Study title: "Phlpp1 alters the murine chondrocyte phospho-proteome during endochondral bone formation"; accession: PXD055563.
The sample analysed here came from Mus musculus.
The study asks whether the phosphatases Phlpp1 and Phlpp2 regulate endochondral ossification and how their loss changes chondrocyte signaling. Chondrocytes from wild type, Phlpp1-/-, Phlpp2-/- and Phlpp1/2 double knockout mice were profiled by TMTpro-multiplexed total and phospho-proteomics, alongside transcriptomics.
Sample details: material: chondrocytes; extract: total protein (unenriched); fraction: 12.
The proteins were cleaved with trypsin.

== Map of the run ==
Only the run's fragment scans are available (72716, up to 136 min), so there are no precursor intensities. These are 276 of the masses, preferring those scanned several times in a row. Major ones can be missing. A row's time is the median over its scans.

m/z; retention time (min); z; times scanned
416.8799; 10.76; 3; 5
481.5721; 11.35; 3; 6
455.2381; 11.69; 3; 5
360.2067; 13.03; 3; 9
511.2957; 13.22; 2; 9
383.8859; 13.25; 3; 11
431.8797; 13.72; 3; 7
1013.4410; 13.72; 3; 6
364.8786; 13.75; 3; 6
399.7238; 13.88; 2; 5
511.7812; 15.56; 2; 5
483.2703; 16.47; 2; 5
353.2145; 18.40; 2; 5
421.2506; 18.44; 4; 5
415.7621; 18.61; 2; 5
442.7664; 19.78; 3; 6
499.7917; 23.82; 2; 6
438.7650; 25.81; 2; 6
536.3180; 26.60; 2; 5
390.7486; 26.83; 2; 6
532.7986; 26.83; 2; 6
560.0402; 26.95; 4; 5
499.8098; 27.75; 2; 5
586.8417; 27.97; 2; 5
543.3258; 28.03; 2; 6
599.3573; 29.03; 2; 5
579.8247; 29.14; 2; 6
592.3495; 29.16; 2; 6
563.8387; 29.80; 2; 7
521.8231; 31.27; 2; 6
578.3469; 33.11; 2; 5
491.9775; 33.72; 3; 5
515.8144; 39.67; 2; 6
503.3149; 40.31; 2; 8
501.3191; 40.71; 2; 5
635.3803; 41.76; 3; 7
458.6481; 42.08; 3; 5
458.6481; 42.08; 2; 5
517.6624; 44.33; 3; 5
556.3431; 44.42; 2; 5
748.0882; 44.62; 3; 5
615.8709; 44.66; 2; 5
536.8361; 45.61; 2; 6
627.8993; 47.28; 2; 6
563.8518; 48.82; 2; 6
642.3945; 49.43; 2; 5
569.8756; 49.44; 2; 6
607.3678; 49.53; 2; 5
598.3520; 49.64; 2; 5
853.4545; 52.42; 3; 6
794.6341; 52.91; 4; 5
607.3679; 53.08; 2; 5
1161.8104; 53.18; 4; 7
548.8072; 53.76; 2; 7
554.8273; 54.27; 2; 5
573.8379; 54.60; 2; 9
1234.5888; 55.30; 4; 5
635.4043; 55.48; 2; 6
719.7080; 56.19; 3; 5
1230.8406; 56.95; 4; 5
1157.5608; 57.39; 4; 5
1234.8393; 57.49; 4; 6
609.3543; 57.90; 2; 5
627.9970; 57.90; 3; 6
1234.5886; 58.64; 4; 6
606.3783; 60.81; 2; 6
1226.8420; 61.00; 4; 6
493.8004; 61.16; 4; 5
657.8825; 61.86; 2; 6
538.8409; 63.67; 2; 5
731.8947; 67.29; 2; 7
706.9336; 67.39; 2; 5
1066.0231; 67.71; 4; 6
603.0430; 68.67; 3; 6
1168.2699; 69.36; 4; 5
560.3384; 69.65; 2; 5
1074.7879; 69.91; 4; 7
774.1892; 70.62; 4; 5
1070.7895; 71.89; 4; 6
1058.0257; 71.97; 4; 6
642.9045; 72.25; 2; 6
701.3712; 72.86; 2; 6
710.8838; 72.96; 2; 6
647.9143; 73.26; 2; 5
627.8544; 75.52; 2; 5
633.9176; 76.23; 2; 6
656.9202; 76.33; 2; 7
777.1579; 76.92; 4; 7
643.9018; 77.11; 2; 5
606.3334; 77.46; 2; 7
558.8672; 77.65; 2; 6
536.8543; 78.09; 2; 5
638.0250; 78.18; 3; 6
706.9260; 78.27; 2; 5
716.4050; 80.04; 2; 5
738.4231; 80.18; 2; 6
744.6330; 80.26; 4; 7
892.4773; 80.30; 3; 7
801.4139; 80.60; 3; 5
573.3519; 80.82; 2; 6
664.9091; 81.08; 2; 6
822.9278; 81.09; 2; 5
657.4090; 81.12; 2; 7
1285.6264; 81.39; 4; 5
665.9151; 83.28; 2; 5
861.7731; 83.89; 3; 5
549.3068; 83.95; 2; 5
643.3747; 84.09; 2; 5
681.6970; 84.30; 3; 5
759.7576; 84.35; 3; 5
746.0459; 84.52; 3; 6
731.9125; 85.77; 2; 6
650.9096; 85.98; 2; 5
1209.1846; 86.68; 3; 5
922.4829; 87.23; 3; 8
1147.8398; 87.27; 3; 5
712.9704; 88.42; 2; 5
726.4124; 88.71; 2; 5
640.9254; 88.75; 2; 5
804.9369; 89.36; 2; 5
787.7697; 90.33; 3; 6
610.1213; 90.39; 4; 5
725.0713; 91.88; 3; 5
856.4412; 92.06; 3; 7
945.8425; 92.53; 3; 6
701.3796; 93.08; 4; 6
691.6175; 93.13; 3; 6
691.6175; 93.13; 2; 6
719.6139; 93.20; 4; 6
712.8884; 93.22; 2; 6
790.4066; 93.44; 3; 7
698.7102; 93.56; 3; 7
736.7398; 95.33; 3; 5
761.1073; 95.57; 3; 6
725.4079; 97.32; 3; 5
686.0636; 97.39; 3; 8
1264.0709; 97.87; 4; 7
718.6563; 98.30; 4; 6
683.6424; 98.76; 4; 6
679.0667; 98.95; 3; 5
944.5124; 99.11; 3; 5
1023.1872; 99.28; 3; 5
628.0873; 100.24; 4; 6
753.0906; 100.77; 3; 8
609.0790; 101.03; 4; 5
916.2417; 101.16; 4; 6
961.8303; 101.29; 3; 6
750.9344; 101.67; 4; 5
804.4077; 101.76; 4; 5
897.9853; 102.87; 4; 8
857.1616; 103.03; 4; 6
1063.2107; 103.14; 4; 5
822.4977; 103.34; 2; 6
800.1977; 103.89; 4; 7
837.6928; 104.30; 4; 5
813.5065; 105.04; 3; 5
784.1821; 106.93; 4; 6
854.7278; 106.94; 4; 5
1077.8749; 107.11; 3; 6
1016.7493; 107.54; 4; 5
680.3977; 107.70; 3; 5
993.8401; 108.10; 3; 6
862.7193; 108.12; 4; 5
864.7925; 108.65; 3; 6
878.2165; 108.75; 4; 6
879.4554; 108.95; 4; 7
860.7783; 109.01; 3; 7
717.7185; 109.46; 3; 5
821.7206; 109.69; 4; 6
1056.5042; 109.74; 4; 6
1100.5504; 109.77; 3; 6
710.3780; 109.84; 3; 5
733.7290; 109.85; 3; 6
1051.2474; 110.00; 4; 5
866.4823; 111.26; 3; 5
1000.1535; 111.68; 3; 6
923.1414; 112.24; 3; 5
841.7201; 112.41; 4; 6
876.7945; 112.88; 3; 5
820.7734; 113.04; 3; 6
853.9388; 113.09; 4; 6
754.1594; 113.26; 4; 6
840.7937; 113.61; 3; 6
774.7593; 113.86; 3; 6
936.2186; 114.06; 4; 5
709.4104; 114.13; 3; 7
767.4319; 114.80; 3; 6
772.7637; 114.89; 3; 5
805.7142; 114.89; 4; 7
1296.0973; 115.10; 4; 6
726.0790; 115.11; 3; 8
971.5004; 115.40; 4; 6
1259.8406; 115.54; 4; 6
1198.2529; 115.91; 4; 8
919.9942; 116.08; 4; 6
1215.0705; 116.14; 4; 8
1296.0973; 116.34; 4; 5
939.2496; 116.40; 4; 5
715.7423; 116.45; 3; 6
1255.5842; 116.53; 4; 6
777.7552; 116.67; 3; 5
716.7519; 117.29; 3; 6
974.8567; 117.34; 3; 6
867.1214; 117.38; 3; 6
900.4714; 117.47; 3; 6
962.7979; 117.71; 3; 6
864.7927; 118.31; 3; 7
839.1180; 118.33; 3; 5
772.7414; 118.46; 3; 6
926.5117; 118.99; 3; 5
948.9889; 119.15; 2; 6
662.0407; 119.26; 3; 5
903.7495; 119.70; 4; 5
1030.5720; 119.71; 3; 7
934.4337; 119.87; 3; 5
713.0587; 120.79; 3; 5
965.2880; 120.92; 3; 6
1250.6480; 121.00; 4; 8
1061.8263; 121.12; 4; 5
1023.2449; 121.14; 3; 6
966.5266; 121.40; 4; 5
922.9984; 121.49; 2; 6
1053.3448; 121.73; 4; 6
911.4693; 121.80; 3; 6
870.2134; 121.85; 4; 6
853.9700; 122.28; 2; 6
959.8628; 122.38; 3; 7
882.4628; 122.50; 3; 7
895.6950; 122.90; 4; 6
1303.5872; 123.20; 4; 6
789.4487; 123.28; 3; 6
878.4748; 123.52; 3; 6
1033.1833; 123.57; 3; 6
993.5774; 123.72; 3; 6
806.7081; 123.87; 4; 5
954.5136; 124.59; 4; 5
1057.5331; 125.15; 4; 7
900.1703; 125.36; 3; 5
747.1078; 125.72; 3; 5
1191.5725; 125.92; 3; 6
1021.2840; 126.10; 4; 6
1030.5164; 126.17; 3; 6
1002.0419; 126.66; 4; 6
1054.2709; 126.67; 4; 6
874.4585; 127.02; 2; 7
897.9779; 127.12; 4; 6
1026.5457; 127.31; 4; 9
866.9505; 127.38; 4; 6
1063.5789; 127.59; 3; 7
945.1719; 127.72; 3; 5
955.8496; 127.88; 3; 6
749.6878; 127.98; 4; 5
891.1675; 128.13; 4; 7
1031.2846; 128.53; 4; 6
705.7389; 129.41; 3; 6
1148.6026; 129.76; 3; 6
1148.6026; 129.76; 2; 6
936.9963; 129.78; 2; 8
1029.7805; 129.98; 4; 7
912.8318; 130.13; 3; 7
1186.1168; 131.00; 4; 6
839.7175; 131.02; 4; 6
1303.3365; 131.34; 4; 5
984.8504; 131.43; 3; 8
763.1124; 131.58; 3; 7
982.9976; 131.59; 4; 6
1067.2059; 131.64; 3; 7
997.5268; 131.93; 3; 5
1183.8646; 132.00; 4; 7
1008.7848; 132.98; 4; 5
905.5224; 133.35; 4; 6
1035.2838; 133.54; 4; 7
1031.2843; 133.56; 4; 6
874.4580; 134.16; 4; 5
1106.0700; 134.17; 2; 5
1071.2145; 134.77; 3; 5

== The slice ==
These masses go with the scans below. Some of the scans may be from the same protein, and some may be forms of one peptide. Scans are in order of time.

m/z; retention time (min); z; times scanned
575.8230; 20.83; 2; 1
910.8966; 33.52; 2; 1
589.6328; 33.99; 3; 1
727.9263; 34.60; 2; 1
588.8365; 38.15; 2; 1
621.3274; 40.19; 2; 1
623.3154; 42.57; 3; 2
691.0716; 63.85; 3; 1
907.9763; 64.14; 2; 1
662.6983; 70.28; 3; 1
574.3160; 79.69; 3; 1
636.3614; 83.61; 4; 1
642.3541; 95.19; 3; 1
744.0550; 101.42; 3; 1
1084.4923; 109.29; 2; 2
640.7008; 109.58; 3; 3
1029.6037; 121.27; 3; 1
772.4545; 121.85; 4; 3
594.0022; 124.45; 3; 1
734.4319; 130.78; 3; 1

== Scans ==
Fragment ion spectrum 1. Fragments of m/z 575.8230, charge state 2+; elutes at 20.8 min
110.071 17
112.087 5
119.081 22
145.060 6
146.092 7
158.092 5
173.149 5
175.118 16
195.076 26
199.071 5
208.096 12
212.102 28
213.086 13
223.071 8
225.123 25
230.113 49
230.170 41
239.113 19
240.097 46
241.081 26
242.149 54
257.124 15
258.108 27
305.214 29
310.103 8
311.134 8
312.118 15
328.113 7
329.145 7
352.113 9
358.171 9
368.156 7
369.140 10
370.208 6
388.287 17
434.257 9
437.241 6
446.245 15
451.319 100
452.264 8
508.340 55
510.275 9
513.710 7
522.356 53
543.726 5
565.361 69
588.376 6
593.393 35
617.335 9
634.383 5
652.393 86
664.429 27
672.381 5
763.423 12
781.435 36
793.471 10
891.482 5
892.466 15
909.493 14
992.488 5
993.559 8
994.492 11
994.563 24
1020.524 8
Proposed peptide: TQQEAAAK(tmtpro), 99%
Protein: Protein ERGIC-53 (Lman1, Q9D0F3)
Fragment assignments: {"b2-H2O": 212.10, "b2-NH3": 213.09, "b2": 230.11, "tag ion": 305.21, "internal-QEA-H2O": 311.13, "internal-QEA": 329.15, "b3": 358.17, "y1": 451.32, "y6-H2O++": 452.26, "y2": 522.36, "y3": 593.39, "y4": 664.43, "y5": 793.47}

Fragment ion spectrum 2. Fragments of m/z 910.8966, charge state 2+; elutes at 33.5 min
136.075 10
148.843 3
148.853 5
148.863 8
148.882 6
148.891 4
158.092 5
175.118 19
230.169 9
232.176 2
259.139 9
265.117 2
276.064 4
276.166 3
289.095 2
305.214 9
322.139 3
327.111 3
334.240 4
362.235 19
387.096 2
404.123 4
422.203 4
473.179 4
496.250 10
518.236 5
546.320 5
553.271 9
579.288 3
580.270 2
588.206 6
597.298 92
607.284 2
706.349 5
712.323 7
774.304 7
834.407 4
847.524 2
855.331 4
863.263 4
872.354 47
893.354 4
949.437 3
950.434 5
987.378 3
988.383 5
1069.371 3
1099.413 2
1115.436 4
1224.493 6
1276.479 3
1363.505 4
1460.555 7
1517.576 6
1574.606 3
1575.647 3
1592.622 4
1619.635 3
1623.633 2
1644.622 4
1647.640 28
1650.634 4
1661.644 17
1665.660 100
Proposed peptide: (tmtpro)-GPSC(cam)QDC(cam)DTGYTR, 99%
Protein: Basement membrane-specific heparan sulfate proteoglycan core protein (Hspg2, E9PZ16)
Fragment assignments: {"imm Y": 136.08, "y1-NH3": 158.09, "y1": 175.12, "y2-NH3": 259.14, "internal-YT": 265.12, "internal-DC(cam)": 276.06, "y2": 276.17, "internal-C(cam)Q": 289.10, "tag ion": 305.21, "internal-TGY": 322.14, "a1": 334.24, "b1": 362.24, "internal-C(cam)QD": 404.12, "y3-NH3": 422.20, "internal-PSC(cam)Q": 473.18, "y4": 496.25, "b3": 546.32, "y5-H2O": 579.29, "y5-NH3": 580.27, "internal-PSC(cam)QD": 588.21, "y5": 597.30, "b4": 706.35, "y6": 712.32, "b5": 834.41, "y7-NH3": 855.33, "y7": 872.35, "b6": 949.44, "y8": 987.38, "y9": 1115.44, "b8": 1224.49}

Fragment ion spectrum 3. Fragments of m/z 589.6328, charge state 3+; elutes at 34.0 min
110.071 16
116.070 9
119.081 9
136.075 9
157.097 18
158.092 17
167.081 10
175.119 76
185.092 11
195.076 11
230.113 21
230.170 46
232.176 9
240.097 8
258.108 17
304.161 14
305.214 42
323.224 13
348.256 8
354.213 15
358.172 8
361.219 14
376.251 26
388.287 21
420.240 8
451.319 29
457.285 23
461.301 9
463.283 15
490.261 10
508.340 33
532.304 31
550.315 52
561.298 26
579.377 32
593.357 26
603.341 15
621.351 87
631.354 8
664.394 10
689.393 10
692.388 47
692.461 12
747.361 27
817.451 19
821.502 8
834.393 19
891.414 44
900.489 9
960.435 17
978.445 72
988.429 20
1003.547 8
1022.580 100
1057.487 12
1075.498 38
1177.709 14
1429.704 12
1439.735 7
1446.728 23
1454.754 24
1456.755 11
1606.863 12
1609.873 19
Proposed peptide: (tmtpro)-ASSAAPSGSGEAESVR, 99%
Protein: Pantothenate kinase 2, mitochondrial (Pank2, Q7M753)
Fragment assignments: {"internal-PS-CO": 157.10, "y1-NH3": 158.09, "internal-PS-H2O": 167.08, "y1": 175.12, "internal-PS": 185.09, "internal-SAA": 230.11, "internal-GEA-H2O": 240.10, "internal-GEA": 258.11, "tag ion": 305.21, "a1": 348.26, "y3": 361.22, "b1": 376.25, "b2": 463.28, "y4": 490.26, "b3-H2O": 532.30, "b3": 550.32, "y5": 561.30, "a4": 593.36, "b4-H2O": 603.34, "b4": 621.35, "a5": 664.39, "b5": 692.39, "y7": 747.36, "y8": 834.39, "y9": 891.41, "y10-H2O": 960.44, "y10": 978.45, "y11-H2O": 1057.49, "y11": 1075.50}

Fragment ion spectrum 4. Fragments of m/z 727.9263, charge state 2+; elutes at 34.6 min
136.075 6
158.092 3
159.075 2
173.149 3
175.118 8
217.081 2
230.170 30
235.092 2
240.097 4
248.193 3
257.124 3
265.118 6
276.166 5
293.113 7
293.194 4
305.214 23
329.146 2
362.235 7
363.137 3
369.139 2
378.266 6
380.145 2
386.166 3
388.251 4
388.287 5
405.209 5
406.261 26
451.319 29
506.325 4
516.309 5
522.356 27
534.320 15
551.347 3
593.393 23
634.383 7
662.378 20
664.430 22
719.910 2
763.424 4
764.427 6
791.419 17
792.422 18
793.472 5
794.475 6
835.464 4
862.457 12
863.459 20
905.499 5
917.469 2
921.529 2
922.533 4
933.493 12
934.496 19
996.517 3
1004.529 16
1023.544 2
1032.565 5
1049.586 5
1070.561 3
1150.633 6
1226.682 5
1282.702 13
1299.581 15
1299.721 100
Against scan 1, this peptide measures about 304.21 Da heavier. Shared peaks include that scan's y1, y2, y3, y4 and y5. Moved by the same mass: scan 1's b2 to 534.32, b3 to 662.38.
Proposed peptide: (tmtpro)-TQQEAAAK(tmtpro), 99%
Protein: Protein ERGIC-53 (Lman1, Q9D0F3)
Fragment assignments: {"internal-QQ": 257.12, "tag ion": 305.21, "internal-QEA": 329.15, "a1": 378.27, "internal-QQE": 386.17, "b1": 406.26, "y1": 451.32, "a2": 506.33, "b2-H2O": 516.31, "y2": 522.36, "b2": 534.32, "y3": 593.39, "a3": 634.38, "b3": 662.38, "y4": 664.43, "a4": 763.42, "b4": 791.42, "y5": 793.47, "b5": 862.46, "a6": 905.50, "y6": 921.53, "b6": 933.49, "b7": 1004.53, "y7-NH3": 1032.57, "y7": 1049.59}

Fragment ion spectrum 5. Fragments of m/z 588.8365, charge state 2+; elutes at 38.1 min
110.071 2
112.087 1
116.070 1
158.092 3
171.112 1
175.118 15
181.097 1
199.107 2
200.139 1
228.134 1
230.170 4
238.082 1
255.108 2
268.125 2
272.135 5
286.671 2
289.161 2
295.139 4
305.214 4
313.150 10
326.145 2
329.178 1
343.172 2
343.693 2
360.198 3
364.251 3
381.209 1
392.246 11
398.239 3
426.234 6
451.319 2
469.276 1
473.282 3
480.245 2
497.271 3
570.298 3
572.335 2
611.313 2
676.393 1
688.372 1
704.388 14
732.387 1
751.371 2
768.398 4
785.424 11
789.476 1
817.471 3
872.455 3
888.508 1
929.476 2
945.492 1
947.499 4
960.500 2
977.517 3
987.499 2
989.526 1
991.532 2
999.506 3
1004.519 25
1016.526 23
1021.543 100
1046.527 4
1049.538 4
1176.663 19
Proposed peptide: (tmtpro)-SPTNLANR, 99%
Protein: Basement membrane-specific heparan sulfate proteoglycan core protein (Hspg2, E9PZ16)
Fragment assignments: {"imm R-NH3": 112.09, "y1-NH3": 158.09, "y1": 175.12, "y2-NH3": 272.14, "y2": 289.16, "internal-PTN-H2O": 295.14, "tag ion": 305.21, "internal-PTN": 313.15, "y3-NH3": 343.17, "y3": 360.20, "a1": 364.25, "b1": 392.25, "internal-PTNL": 426.23, "y4": 473.28, "internal-PTNLA": 497.27, "y5-NH3": 570.30, "b3-H2O": 572.34, "internal-PTNLAN": 611.31, "a4": 676.39, "y6": 688.37, "b4": 704.39, "y7-NH3": 768.40, "y7": 785.42, "a5": 789.48, "b5": 817.47, "b6": 888.51, "p": 1176.66}

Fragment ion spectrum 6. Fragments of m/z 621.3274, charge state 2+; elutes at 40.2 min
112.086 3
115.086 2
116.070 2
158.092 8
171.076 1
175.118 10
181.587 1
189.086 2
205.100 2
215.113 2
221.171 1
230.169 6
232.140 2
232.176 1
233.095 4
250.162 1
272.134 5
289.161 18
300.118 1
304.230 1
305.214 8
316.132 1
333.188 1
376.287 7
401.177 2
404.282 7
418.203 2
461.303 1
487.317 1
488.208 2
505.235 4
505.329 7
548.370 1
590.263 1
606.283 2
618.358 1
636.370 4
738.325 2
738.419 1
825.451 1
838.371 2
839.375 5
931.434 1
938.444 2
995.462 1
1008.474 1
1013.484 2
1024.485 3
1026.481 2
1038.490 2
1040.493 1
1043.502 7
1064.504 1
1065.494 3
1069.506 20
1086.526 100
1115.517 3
Proposed peptide: (tmtpro)-VTMTSEGGR, 99%
Protein: Basement membrane-specific heparan sulfate proteoglycan core protein (Hspg2, E9PZ16)
Fragment assignments: {"imm R-NH3": 112.09, "y1-NH3": 158.09, "y1": 175.12, "y2-NH3": 215.11, "y2": 232.14, "y3-NH3": 272.13, "y3": 289.16, "tag ion": 305.21, "a1": 376.29, "y4-NH3": 401.18, "b1": 404.28, "y4": 418.20, "b2-H2O": 487.32, "y5-NH3": 488.21, "y5": 505.24, "b2": 505.33, "y6": 606.28, "b3-H2O": 618.36, "b3": 636.37, "y8": 838.37}

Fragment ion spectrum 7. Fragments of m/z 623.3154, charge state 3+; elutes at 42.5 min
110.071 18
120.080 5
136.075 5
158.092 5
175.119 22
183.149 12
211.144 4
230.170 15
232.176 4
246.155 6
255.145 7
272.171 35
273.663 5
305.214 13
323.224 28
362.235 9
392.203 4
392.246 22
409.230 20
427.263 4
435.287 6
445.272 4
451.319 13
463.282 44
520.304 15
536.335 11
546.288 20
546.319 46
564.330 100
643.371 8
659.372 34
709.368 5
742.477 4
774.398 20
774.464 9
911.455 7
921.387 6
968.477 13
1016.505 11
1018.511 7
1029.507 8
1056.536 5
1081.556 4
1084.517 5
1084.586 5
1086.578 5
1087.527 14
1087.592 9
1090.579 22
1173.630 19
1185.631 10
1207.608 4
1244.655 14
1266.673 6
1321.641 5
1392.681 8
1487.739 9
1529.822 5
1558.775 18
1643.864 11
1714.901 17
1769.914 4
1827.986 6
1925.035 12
Proposed peptide: (tmtpro)-AAATSAAVGESADSEAR, 60%
Protein: Pantothenate kinase 2, mitochondrial (Pank2, Q7M753), if the peptide is right
Fragment assignments: {"y1-NH3": 158.09, "y1": 175.12, "y2": 246.16, "tag ion": 305.21, "y9": 921.39}

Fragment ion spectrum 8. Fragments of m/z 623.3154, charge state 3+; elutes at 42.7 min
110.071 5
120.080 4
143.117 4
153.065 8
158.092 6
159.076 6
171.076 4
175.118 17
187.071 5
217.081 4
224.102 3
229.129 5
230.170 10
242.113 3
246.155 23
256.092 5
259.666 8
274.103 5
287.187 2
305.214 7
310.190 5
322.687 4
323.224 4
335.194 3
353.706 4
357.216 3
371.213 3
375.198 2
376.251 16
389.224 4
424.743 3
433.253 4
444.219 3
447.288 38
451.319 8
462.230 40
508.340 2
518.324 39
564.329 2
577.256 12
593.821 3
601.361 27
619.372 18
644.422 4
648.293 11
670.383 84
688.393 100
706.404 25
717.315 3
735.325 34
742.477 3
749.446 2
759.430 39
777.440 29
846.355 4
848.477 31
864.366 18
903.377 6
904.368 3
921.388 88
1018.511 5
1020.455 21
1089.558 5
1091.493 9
Proposed peptide: (tmtpro)-AAATSAAVGESADSEAR, 99%
Protein: Pantothenate kinase 2, mitochondrial (Pank2, Q7M753)
Fragment assignments: {"y1-NH3": 158.09, "internal-SA": 159.08, "y1": 175.12, "internal-GE": 187.07, "internal-ES": 217.08, "y2-NH3": 229.13, "y2": 246.16, "internal-GES-H2O": 256.09, "internal-GES": 274.10, "tag ion": 305.21, "y3": 375.20, "b1": 376.25, "y4-H2O": 444.22, "b2": 447.29, "y4": 462.23, "b3": 518.32, "y5": 577.26, "b4-H2O": 601.36, "b4": 619.37, "y6": 648.29, "b5-H2O": 688.39, "b5": 706.40, "y7-H2O": 717.32, "y7": 735.33, "a6": 749.45, "b6-H2O": 759.43, "b6": 777.44, "y8-H2O": 846.36, "b7": 848.48, "y8": 864.37, "y9-H2O": 903.38, "y9-NH3": 904.37, "y9": 921.39, "y10": 1020.46, "y11": 1091.49}

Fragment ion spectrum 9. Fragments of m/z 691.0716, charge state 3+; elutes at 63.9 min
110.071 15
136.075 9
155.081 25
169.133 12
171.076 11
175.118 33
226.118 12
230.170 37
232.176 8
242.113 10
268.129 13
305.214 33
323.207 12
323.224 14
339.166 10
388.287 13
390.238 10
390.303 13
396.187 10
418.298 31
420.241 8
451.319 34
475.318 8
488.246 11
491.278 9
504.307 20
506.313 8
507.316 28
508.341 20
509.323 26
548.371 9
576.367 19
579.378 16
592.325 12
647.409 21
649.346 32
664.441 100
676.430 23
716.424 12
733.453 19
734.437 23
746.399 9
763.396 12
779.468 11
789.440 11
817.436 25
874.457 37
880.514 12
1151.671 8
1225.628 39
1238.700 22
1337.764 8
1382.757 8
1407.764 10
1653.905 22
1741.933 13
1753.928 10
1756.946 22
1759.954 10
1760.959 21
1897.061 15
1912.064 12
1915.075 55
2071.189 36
Proposed peptide: (tmtpro)-LGTASVSGTITN(deam)GK(tmtpro)R, 99%
Protein: p21-activated protein kinase-interacting protein 1 (Pak1ip1, Q9DCE5)
Fragment assignments: {"y1": 175.12, "tag ion": 305.21, "y4++": 390.24, "a1": 390.30, "b1": 418.30, "b2": 475.32, "a3": 548.37, "b3": 576.37, "b4": 647.41, "y3": 664.44, "b5-H2O": 716.42, "b5": 734.44, "y4": 779.47, "y5": 880.51, "y8": 1151.67, "y9": 1238.70, "y10": 1337.76, "b12": 1407.76, "y14": 1653.91, "p": 2071.19}

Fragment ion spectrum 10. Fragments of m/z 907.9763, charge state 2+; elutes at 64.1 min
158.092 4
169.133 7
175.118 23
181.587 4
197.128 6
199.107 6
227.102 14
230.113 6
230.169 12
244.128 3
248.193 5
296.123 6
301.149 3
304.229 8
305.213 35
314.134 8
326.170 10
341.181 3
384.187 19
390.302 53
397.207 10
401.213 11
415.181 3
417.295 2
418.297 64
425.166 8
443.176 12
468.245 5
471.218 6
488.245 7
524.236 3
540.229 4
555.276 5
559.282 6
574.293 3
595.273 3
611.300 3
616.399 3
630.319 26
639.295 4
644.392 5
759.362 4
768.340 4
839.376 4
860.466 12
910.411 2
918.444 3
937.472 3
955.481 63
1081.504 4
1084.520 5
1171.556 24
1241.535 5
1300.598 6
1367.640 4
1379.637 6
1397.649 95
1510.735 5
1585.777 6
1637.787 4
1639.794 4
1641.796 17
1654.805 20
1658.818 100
Proposed peptide: (tmtpro)-LPESEPVEAASPER, 99%
Protein: Threonylcarbamoyl-AMP synthase (Yrdc, Q3U5F4)
Fragment assignments: {"y1-NH3": 158.09, "internal-PV-CO": 169.13, "y1": 175.12, "internal-PV": 197.13, "internal-PE-CO": 199.11, "internal-PE": 227.10, "internal-AAS": 230.11, "internal-PES-H2O": 296.12, "tag ion": 305.21, "internal-PES": 314.13, "internal-EPV": 326.17, "y3-NH3": 384.19, "a1": 390.30, "internal-PVEA": 397.21, "y3": 401.21, "b1": 418.30, "internal-PESE": 443.18, "internal-PVEAA": 468.25, "y4-NH3": 471.22, "y4": 488.25, "internal-PESEP": 540.23, "internal-PVEAAS": 555.28, "y5": 559.28, "a3": 616.40, "y6": 630.32, "internal-PESEPV": 639.30, "b3": 644.39, "y7": 759.36, "b5": 860.47, "y9-H2O": 937.47, "y9": 955.48, "y10": 1084.52, "y11": 1171.56, "y12": 1300.60, "y13-H2O": 1379.64, "y13": 1397.65}

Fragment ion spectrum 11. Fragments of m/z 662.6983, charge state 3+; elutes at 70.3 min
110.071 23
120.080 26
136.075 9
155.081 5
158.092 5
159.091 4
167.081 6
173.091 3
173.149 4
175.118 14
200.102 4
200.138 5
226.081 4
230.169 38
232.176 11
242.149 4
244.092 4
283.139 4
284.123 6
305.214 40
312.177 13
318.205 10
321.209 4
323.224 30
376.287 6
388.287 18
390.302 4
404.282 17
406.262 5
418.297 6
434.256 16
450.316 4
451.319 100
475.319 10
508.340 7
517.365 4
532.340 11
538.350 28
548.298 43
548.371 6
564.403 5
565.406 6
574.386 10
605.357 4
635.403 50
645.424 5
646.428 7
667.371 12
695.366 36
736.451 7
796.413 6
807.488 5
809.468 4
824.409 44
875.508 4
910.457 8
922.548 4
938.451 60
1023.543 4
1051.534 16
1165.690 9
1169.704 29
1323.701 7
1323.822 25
Proposed peptide: (tmtpro)-ENFENLQATPSK(tmtpro), 99%
Protein: Microtubule-associated tumor suppressor 1 homolog (Mtus1, Q5HZI1)
Fragment assignments: {"imm F": 120.08, "internal-AT-H2O": 155.08, "internal-AT": 173.09, "internal-QA": 200.10, "internal-EN-H2O": 226.08, "internal-LQ": 242.15, "internal-EN": 244.09, "tag ion": 305.21, "y3++": 318.21, "a1": 406.26, "b1": 434.26, "y1": 451.32, "y2": 538.35, "b2": 548.30, "y3": 635.40, "a3": 667.37, "b3": 695.37, "y4": 736.45, "a4": 796.41, "y5": 807.49, "b4": 824.41, "a5": 910.46, "b5": 938.45, "a6": 1023.54, "b6": 1051.53}

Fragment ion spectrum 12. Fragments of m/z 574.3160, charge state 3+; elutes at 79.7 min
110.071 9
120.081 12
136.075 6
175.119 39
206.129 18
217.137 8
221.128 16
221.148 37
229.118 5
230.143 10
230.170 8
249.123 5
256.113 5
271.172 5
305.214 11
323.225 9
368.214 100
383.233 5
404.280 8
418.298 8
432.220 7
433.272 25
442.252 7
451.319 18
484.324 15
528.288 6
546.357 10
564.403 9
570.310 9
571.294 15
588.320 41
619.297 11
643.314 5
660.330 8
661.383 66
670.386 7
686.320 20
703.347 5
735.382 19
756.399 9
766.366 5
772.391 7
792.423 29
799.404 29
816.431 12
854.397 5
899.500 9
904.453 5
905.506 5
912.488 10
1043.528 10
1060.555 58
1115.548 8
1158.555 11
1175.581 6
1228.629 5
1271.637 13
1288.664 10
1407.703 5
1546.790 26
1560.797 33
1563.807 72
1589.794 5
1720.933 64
Proposed peptide: (tmtpro)-QLDMILDEQRR, 99%
Protein: Protein ERGIC-53 (Lman1, Q9D0F3)
Fragment assignments: {"y1": 175.12, "internal-LD": 229.12, "y3++": 230.14, "tag ion": 305.21, "b1": 433.27, "y3-NH3": 442.25, "b2": 546.36, "y4-H2O": 570.31, "y4-NH3": 571.29, "y4": 588.32, "b3": 661.38, "y5-NH3": 686.32, "y5": 703.35, "b4": 792.42, "y6-NH3": 799.40, "y6": 816.43, "b5": 905.51, "y7-NH3": 912.49, "y8-NH3": 1043.53, "y8": 1060.56, "y9-NH3": 1158.56, "y9": 1175.58, "y10-NH3": 1271.64, "y10": 1288.66, "p": 1720.93}

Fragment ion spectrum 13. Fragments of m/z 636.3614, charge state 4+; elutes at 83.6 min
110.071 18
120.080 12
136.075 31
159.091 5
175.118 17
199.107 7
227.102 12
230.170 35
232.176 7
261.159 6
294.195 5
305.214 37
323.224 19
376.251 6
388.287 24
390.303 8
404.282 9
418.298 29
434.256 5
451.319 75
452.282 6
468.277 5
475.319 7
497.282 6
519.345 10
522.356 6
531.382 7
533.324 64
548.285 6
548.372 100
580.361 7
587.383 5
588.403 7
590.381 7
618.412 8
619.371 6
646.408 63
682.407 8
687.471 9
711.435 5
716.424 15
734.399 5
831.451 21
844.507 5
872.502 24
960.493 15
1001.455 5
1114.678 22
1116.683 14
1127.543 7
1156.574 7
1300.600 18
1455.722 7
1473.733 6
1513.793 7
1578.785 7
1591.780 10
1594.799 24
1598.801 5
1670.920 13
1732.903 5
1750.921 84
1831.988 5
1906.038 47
Proposed peptide: (tmtpro)-LDLPEPGK(tmtpro)EDEYPK(tmtpro), 99%
Protein: USP6 N-terminal-like protein (Usp6nl, Q80XC3)
Fragment assignments: {"imm Y": 136.08, "tag ion": 305.21, "a1": 390.30, "b1": 418.30, "y1": 451.32, "b2": 533.32, "y2": 548.37, "internal-PGK(tmtpro)": 587.38, "a3": 618.41, "internal-GK(tmtpro)E": 619.37, "b3": 646.41, "y3": 711.44, "internal-EPGK(tmtpro)": 716.42, "internal-GK(tmtpro)ED": 734.40, "internal-PGK(tmtpro)ED": 831.45, "a5": 844.51, "b5": 872.50, "internal-PGK(tmtpro)EDE": 960.49, "y9": 1670.92, "b11": 1831.99}

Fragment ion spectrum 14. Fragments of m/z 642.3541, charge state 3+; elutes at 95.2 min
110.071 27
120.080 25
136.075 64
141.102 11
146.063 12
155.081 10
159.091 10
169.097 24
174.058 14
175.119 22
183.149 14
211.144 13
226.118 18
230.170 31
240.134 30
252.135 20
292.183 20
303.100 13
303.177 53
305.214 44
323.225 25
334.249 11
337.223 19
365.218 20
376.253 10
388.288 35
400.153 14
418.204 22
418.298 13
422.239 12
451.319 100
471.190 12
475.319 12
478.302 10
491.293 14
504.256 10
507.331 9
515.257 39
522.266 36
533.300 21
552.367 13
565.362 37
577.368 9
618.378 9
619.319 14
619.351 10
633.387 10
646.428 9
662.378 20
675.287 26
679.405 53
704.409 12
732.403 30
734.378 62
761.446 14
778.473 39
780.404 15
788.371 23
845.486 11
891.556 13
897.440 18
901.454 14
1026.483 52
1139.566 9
Proposed peptide: (ac)-MEPAAAGPGPLIVNNK(tmtpro), 99%
Protein: Striatin-interacting protein 1 (Strip1, Q8C079)
Fragment assignments: {"a1": 146.06, "b1": 174.06, "internal-AGP": 226.12, "internal-PAA": 240.13, "internal-PGP": 252.14, "b2": 303.10, "tag ion": 305.21, "internal-PGPL": 365.22, "b3": 400.15, "y1": 451.32, "b4": 471.19, "internal-PGPLI": 478.30, "y2": 565.36, "internal-PGPLIV": 577.37, "y3-NH3": 662.38, "y3": 679.41, "y4-NH3": 761.45, "y4": 778.47, "y5": 891.56}

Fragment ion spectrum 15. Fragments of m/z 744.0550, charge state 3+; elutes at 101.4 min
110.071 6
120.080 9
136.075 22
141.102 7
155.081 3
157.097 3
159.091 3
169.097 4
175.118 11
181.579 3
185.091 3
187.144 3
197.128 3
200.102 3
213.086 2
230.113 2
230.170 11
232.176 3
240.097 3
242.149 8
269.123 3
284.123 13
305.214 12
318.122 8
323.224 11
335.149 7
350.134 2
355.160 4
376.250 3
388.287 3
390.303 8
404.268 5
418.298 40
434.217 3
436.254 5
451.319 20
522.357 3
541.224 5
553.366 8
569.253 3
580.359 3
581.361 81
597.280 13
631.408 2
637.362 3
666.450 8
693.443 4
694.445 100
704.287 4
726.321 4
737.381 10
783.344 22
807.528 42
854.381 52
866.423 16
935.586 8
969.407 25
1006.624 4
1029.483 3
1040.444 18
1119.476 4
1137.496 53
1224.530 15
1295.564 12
Proposed peptide: (tmtpro)-LYILQASPADAGEYVC(cam)R, 99%
Protein: Basement membrane-specific heparan sulfate proteoglycan core protein (Hspg2, E9PZ16)
Fragment assignments: {"imm Y": 136.08, "internal-PA-CO": 141.10, "internal-SP-CO": 157.10, "internal-PA": 169.10, "y1": 175.12, "internal-SP": 185.09, "internal-QA": 200.10, "internal-LQ": 242.15, "internal-PAD": 284.12, "tag ion": 305.21, "y2-NH3": 318.12, "y2": 335.15, "internal-GEY": 350.13, "internal-PADA": 355.16, "a1": 390.30, "b1": 418.30, "y3": 434.22, "internal-PADAGE": 541.22, "a2": 553.37, "y10++": 569.25, "b2": 581.36, "y4": 597.28, "a3": 666.45, "b3": 694.45, "y5": 726.32, "y6": 783.34, "b4": 807.53, "y7": 854.38, "b5": 935.59, "y8": 969.41, "b6": 1006.62, "y9": 1040.44, "y10-H2O": 1119.48, "y10": 1137.50, "y11": 1224.53, "y12": 1295.56}

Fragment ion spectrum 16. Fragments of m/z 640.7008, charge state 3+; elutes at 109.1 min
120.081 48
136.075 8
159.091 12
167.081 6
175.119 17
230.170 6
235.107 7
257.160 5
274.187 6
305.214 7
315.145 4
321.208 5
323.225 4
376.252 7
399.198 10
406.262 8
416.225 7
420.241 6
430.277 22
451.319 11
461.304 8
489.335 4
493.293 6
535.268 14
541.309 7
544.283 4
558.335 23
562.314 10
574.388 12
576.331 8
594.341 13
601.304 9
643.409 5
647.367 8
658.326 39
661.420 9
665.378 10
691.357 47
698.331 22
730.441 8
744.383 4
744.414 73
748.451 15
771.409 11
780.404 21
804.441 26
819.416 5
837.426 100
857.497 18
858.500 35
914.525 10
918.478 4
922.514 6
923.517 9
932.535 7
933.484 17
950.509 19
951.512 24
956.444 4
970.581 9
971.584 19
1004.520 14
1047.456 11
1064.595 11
Proposed peptide: (tmtpro)-TSTADGLLLWQGVVR, 99%
Protein: Basement membrane-specific heparan sulfate proteoglycan core protein (Hspg2, E9PZ16)
Fragment assignments: {"imm W": 159.09, "y1": 175.12, "y2-NH3": 257.16, "y2": 274.19, "tag ion": 305.21, "internal-WQ": 315.15, "b1": 406.26, "y4": 430.28, "b2": 493.29, "y5-NH3": 541.31, "y5": 558.34, "b3-H2O": 576.33, "b3": 594.34, "b4-H2O": 647.37, "b4": 665.38, "y6": 744.41, "b5": 780.40, "b6-H2O": 819.42, "b6": 837.43, "y7": 857.50, "a7": 922.51, "b7": 950.51, "y8": 970.58}
Another precursor seems to contribute: (tmtpro)-AADELEAFLGGGAPGSR (3+), giving y4 416.23, y6 544.28, b3 562.31, y7 601.30, y8 658.33, b4 691.36, y9 771.41, b5 804.44, y10 918.48, b6 933.48, b7 1004.52

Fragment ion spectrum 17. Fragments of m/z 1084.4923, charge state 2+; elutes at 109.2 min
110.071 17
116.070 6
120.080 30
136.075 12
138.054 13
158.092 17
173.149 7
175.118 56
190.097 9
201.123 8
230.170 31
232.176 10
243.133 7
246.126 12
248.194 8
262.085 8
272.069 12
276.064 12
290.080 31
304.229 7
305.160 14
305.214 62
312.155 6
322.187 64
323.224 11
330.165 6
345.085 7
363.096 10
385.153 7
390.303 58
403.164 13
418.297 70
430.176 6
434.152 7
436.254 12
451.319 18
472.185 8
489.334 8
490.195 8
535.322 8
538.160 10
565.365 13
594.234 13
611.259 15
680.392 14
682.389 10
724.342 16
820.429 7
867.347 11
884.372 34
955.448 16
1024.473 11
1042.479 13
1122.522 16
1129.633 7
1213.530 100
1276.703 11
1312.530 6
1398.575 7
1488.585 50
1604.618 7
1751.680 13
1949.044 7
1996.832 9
Proposed peptide: (tmtpro)-IFDC(cam)DSLEC(cam)LC(cam)EFR, 99%
Protein: p21-activated protein kinase-interacting protein 1 (Pak1ip1, Q9DCE5)
Fragment assignments: {"imm F": 120.08, "y1-NH3": 158.09, "y1": 175.12, "internal-SL": 201.12, "internal-LE": 243.13, "internal-EC(cam)-CO": 262.09, "internal-EC(cam)-H2O": 272.07, "internal-DC(cam)": 276.06, "internal-EC(cam)": 290.08, "y2-NH3": 305.16, "tag ion": 305.21, "internal-SLE-H2O": 312.16, "y2": 322.19, "internal-SLE": 330.17, "internal-C(cam)DS-H2O": 345.09, "internal-C(cam)DS": 363.10, "internal-LEC(cam)-H2O": 385.15, "a1": 390.30, "internal-LEC(cam)": 403.16, "b1": 418.30, "internal-C(cam)LC(cam)": 434.15, "internal-SLEC(cam)": 490.20, "internal-FDC(cam)D": 538.16, "b2": 565.37, "y4-NH3": 594.23, "y4": 611.26, "b3": 680.39, "y5": 724.34, "y6-NH3": 867.35, "y6": 884.37, "b5": 955.45, "b6-H2O": 1024.47, "b6": 1042.48, "y9": 1213.53, "y11": 1488.59}

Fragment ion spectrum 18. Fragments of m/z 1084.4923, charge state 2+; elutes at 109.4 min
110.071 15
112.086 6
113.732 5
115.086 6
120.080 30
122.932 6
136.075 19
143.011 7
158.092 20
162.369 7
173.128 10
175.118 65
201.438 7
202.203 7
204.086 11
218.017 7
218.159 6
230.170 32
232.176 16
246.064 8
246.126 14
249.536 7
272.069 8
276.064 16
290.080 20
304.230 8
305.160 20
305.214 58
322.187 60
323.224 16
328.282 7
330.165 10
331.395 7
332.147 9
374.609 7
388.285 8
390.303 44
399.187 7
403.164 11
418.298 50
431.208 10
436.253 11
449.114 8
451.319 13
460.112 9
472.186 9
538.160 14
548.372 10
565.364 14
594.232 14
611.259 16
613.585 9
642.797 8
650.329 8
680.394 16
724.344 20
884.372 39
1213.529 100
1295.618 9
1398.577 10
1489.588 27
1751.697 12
The same precursor as scan 17 and at about the same time. Recurring here: that scan's b2, b3, y1, y2, y4, y5, y6 and y9.
Proposed peptide: (tmtpro)-IFDC(cam)DSLEC(cam)LC(cam)EFR, 99%
Protein: p21-activated protein kinase-interacting protein 1 (Pak1ip1, Q9DCE5)
Fragment assignments: {"imm R-NH3": 112.09, "imm F": 120.08, "y1-NH3": 158.09, "y1": 175.12, "internal-EC(cam)-H2O": 272.07, "internal-DC(cam)": 276.06, "internal-EC(cam)": 290.08, "y2-NH3": 305.16, "tag ion": 305.21, "y2": 322.19, "internal-SLE": 330.17, "a1": 390.30, "internal-LEC(cam)": 403.16, "b1": 418.30, "internal-FDC(cam)D": 538.16, "b2": 565.36, "y4-NH3": 594.23, "y4": 611.26, "b3": 680.39, "y5": 724.34, "y6": 884.37, "y9": 1213.53}

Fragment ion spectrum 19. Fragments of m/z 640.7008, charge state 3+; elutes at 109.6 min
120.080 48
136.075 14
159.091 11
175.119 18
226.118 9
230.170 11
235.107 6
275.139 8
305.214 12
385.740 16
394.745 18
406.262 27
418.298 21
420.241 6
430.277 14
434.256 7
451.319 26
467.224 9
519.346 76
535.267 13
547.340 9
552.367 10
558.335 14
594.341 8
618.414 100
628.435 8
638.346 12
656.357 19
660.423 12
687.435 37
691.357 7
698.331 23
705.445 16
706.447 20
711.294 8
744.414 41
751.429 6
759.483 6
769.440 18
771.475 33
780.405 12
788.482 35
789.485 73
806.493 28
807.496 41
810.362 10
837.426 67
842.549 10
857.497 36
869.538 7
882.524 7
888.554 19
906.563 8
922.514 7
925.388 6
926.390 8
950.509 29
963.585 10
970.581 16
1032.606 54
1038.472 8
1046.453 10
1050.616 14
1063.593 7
Same precursor as scan 16 and at about the same time. Shared peaks include that scan's b6, b7, y1, y4, y5, y6, y7 and y8.
Proposed peptide: (tmtpro)-TSTADGLLLWQGVVR, 99%
Protein: Basement membrane-specific heparan sulfate proteoglycan core protein (Hspg2, E9PZ16)
Fragment assignments: {"imm W": 159.09, "y1": 175.12, "tag ion": 305.21, "b1": 406.26, "y4": 430.28, "y5": 558.34, "b3": 594.34, "y6": 744.41, "b5": 780.41, "b6": 837.43, "y7": 857.50, "a7": 922.51, "b7": 950.51, "y8": 970.58, "b8": 1063.59}

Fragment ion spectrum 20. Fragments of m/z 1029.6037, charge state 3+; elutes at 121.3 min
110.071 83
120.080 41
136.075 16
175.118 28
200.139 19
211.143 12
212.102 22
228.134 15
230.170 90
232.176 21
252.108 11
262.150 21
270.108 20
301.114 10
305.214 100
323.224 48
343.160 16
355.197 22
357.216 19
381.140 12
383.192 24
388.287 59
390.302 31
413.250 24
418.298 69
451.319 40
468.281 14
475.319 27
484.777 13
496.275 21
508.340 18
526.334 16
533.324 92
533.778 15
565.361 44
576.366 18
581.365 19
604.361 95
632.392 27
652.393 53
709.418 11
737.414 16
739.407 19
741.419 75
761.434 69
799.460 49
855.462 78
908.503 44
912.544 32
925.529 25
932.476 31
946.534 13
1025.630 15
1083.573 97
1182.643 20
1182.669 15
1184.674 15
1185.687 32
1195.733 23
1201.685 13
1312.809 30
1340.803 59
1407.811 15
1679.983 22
Proposed peptide: (tmtpro)-LDVEFK(tmtpro)PLEPN(deam)GILLFSGGK(tmtpro), 98%
Protein: Basement membrane-specific heparan sulfate proteoglycan core protein (Hspg2, E9PZ16)
Fragment assignments: {"imm F": 120.08, "internal-PN(deam)G": 270.11, "tag ion": 305.21, "internal-PN(deam)GI": 383.19, "a1": 390.30, "b1": 418.30, "y1": 451.32, "internal-PN(deam)GIL": 496.28, "y2": 508.34, "b2": 533.32, "y3": 565.36, "b3": 632.39, "y4": 652.39, "internal-EFK(tmtpro)": 709.42, "b4": 761.43, "y5": 799.46, "b5": 908.50, "y6": 912.54, "b11++": 946.53, "y7": 1025.63, "y9": 1195.73, "a6": 1312.81, "b6": 1340.80, "y11": 1407.81, "b9": 1679.98}

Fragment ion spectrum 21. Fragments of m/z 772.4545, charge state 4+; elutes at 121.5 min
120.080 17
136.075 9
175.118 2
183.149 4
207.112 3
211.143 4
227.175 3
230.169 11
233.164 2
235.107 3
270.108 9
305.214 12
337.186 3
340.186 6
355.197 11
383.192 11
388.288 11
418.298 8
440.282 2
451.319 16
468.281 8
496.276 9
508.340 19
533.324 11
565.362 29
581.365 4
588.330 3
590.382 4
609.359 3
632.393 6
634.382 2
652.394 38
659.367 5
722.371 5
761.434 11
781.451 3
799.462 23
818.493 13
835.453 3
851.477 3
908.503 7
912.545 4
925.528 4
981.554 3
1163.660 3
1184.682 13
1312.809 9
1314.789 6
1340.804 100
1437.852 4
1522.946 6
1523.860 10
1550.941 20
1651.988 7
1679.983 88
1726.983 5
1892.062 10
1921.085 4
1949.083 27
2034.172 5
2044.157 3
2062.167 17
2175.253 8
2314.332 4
The same neutral mass as scan 20, in a different charge state and at about the same time. Shared peaks include that scan's b6, b9, y1, y2, y3, y4, y5 and y6.
Proposed peptide: (tmtpro)-LDVEFK(tmtpro)PLEPN(deam)GILLFSGGK(tmtpro), 95%
Protein: Basement membrane-specific heparan sulfate proteoglycan core protein (Hspg2, E9PZ16)
Fragment assignments: {"imm F": 120.08, "internal-PL-CO": 183.15, "internal-FS-CO": 207.11, "internal-PL": 211.14, "internal-IL": 227.18, "internal-FS": 235.11, "internal-PN(deam)G": 270.11, "tag ion": 305.21, "internal-PLE": 340.19, "internal-PN(deam)GI": 383.19, "b1": 418.30, "y1": 451.32, "internal-PN(deam)GIL": 496.28, "y2": 508.34, "b2": 533.32, "y3": 565.36, "internal-PN(deam)GILL": 609.36, "b3": 632.39, "y4-H2O": 634.38, "y4": 652.39, "b4": 761.43, "y5-H2O": 781.45, "y5": 799.46, "b5": 908.50, "y6": 912.55, "a6": 1312.81, "b6": 1340.80, "b7": 1437.85, "a8": 1522.95, "b8": 1550.94, "a9": 1651.99, "b9": 1679.98, "b11": 1892.06, "a12": 1921.09, "b12": 1949.08, "a13": 2034.17, "b13-H2O": 2044.16, "b13": 2062.17, "b14": 2175.25}

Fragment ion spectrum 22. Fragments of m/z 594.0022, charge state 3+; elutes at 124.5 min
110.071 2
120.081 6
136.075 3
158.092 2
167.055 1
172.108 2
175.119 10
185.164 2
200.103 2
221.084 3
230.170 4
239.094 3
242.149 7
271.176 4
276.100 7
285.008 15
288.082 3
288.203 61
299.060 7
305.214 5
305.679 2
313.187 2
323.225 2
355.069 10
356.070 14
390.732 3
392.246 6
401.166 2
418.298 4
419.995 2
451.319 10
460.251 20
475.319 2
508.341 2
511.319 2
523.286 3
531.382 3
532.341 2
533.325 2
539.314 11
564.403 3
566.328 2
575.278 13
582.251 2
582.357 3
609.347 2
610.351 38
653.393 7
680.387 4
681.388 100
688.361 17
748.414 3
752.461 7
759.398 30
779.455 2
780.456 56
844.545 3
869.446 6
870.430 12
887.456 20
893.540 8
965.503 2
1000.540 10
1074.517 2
Proposed peptide: (tmtpro)-SFAAVIQALDGDIR, 99%
Protein: Squalene synthase (Fdft1, P53798)
Fragment assignments: {"imm F": 120.08, "y1-NH3": 158.09, "internal-QA-CO": 172.11, "y1": 175.12, "internal-QA": 200.10, "internal-IQ": 242.15, "y2-NH3": 271.18, "internal-DGD": 288.08, "y2": 288.20, "tag ion": 305.21, "internal-IQA": 313.19, "b1": 392.25, "internal-LDGD": 401.17, "y4": 460.25, "a2": 511.32, "b2": 539.31, "y5": 575.28, "a3": 582.36, "b3": 610.35, "a4": 653.39, "b4": 681.39, "y6": 688.36, "a5": 752.46, "y7": 759.40, "b5": 780.46, "y8-H2O": 869.45, "y8-NH3": 870.43, "y8": 887.46, "b6": 893.54, "y9": 1000.54}

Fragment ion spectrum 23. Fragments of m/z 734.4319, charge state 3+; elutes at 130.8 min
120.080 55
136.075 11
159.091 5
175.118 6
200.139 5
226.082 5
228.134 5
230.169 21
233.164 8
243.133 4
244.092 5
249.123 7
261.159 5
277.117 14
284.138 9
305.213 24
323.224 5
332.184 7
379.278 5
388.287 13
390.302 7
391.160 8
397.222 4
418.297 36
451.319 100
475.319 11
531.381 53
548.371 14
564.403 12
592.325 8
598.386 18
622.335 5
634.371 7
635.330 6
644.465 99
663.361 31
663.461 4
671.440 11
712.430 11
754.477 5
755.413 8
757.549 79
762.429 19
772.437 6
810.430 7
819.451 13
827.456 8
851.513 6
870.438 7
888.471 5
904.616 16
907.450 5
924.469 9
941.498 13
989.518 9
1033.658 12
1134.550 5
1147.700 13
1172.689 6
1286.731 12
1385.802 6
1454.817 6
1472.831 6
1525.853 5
Proposed peptide: (tmtpro)-LLIIFENINDNFK(tmtpro), 99%
Protein: Armadillo repeat-containing X-linked protein 3 (Armcx3, Q8BHS6)
Fragment assignments: {"imm F": 120.08, "internal-NI-CO": 200.14, "internal-EN-H2O": 226.08, "internal-NI": 228.13, "internal-IF-CO": 233.16, "internal-EN": 244.09, "internal-FE-CO": 249.12, "internal-IF": 261.16, "internal-FE": 277.12, "tag ion": 305.21, "a1": 390.30, "internal-FEN": 391.16, "b1": 418.30, "y1": 451.32, "b2": 531.38, "y2": 598.39, "b3": 644.47, "y3": 712.43, "b4": 757.55, "y4-NH3": 810.43, "y4": 827.46, "b5": 904.62, "y5-NH3": 924.47, "y5": 941.50, "b6": 1033.66, "b7": 1147.70, "b10-NH3": 1472.83}

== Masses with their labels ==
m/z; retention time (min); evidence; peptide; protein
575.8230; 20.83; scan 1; TQQEAAAK(tmtpro); Lman1
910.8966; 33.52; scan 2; (tmtpro)-GPSC(cam)QDC(cam)DTGYTR; Hspg2
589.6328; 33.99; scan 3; (tmtpro)-ASSAAPSGSGEAESVR; Pank2
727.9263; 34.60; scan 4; (tmtpro)-TQQEAAAK(tmtpro); Lman1
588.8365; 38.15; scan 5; (tmtpro)-SPTNLANR; Hspg2
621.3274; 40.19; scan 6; (tmtpro)-VTMTSEGGR; Hspg2
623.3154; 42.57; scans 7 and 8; (tmtpro)-AAATSAAVGESADSEAR; Pank2
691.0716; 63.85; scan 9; (tmtpro)-LGTASVSGTITN(deam)GK(tmtpro)R; Pak1ip1
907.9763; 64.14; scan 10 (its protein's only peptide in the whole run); (tmtpro)-LPESEPVEAASPER; Yrdc (rests on one peptide)
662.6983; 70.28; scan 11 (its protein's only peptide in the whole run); (tmtpro)-ENFENLQATPSK(tmtpro); Mtus1 (rests on one peptide)
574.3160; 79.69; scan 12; (tmtpro)-QLDMILDEQRR; Lman1
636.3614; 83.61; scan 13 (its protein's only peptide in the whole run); (tmtpro)-LDLPEPGK(tmtpro)EDEYPK(tmtpro); Usp6nl (rests on one peptide)
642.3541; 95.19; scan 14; (ac)-MEPAAAGPGPLIVNNK(tmtpro); Strip1
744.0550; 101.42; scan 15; (tmtpro)-LYILQASPADAGEYVC(cam)R; Hspg2
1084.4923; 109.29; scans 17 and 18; (tmtpro)-IFDC(cam)DSLEC(cam)LC(cam)EFR; Pak1ip1
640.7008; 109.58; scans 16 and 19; (tmtpro)-TSTADGLLLWQGVVR; Hspg2
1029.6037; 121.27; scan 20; (tmtpro)-LDVEFK(tmtpro)PLEPN(deam)GILLFSGGK(tmtpro); Hspg2
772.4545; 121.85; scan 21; (tmtpro)-LDVEFK(tmtpro)PLEPN(deam)GILLFSGGK(tmtpro); Hspg2
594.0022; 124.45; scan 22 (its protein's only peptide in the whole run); (tmtpro)-SFAAVIQALDGDIR; Fdft1 (rests on one peptide)
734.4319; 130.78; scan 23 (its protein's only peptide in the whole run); (tmtpro)-LLIIFENINDNFK(tmtpro); Armcx3 (rests on one peptide)

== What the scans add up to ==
- Scans 1, 4 and 12: 2 peptides of Protein ERGIC-53 (Lman1, Q9D0F3). These scans cover residues 359-369 and 507-514 of its 517 residues.
- Scans 2, 5, 6, 15, 16, 19, 20 and 21: 6 peptides of Basement membrane-specific heparan sulfate proteoglycan core protein (Hspg2, E9PZ16). These scans cover residues 453-461, 1134-1146, 2296-2312, 3705-3712, 3946-3965 and 4229-4243 of its 4383 residues.
- Scans 3 and 8: 2 peptides of Pantothenate kinase 2, mitochondrial (Pank2, Q7M753). These scans cover residues 29-45 and 54-69 of its 456 residues. Scan 7 may belong here too.
- Scans 9, 17 and 18: 2 peptides of p21-activated protein kinase-interacting protein 1 (Pak1ip1, Q9DCE5). These scans cover residues 192-206 and 229-242 of its 382 residues.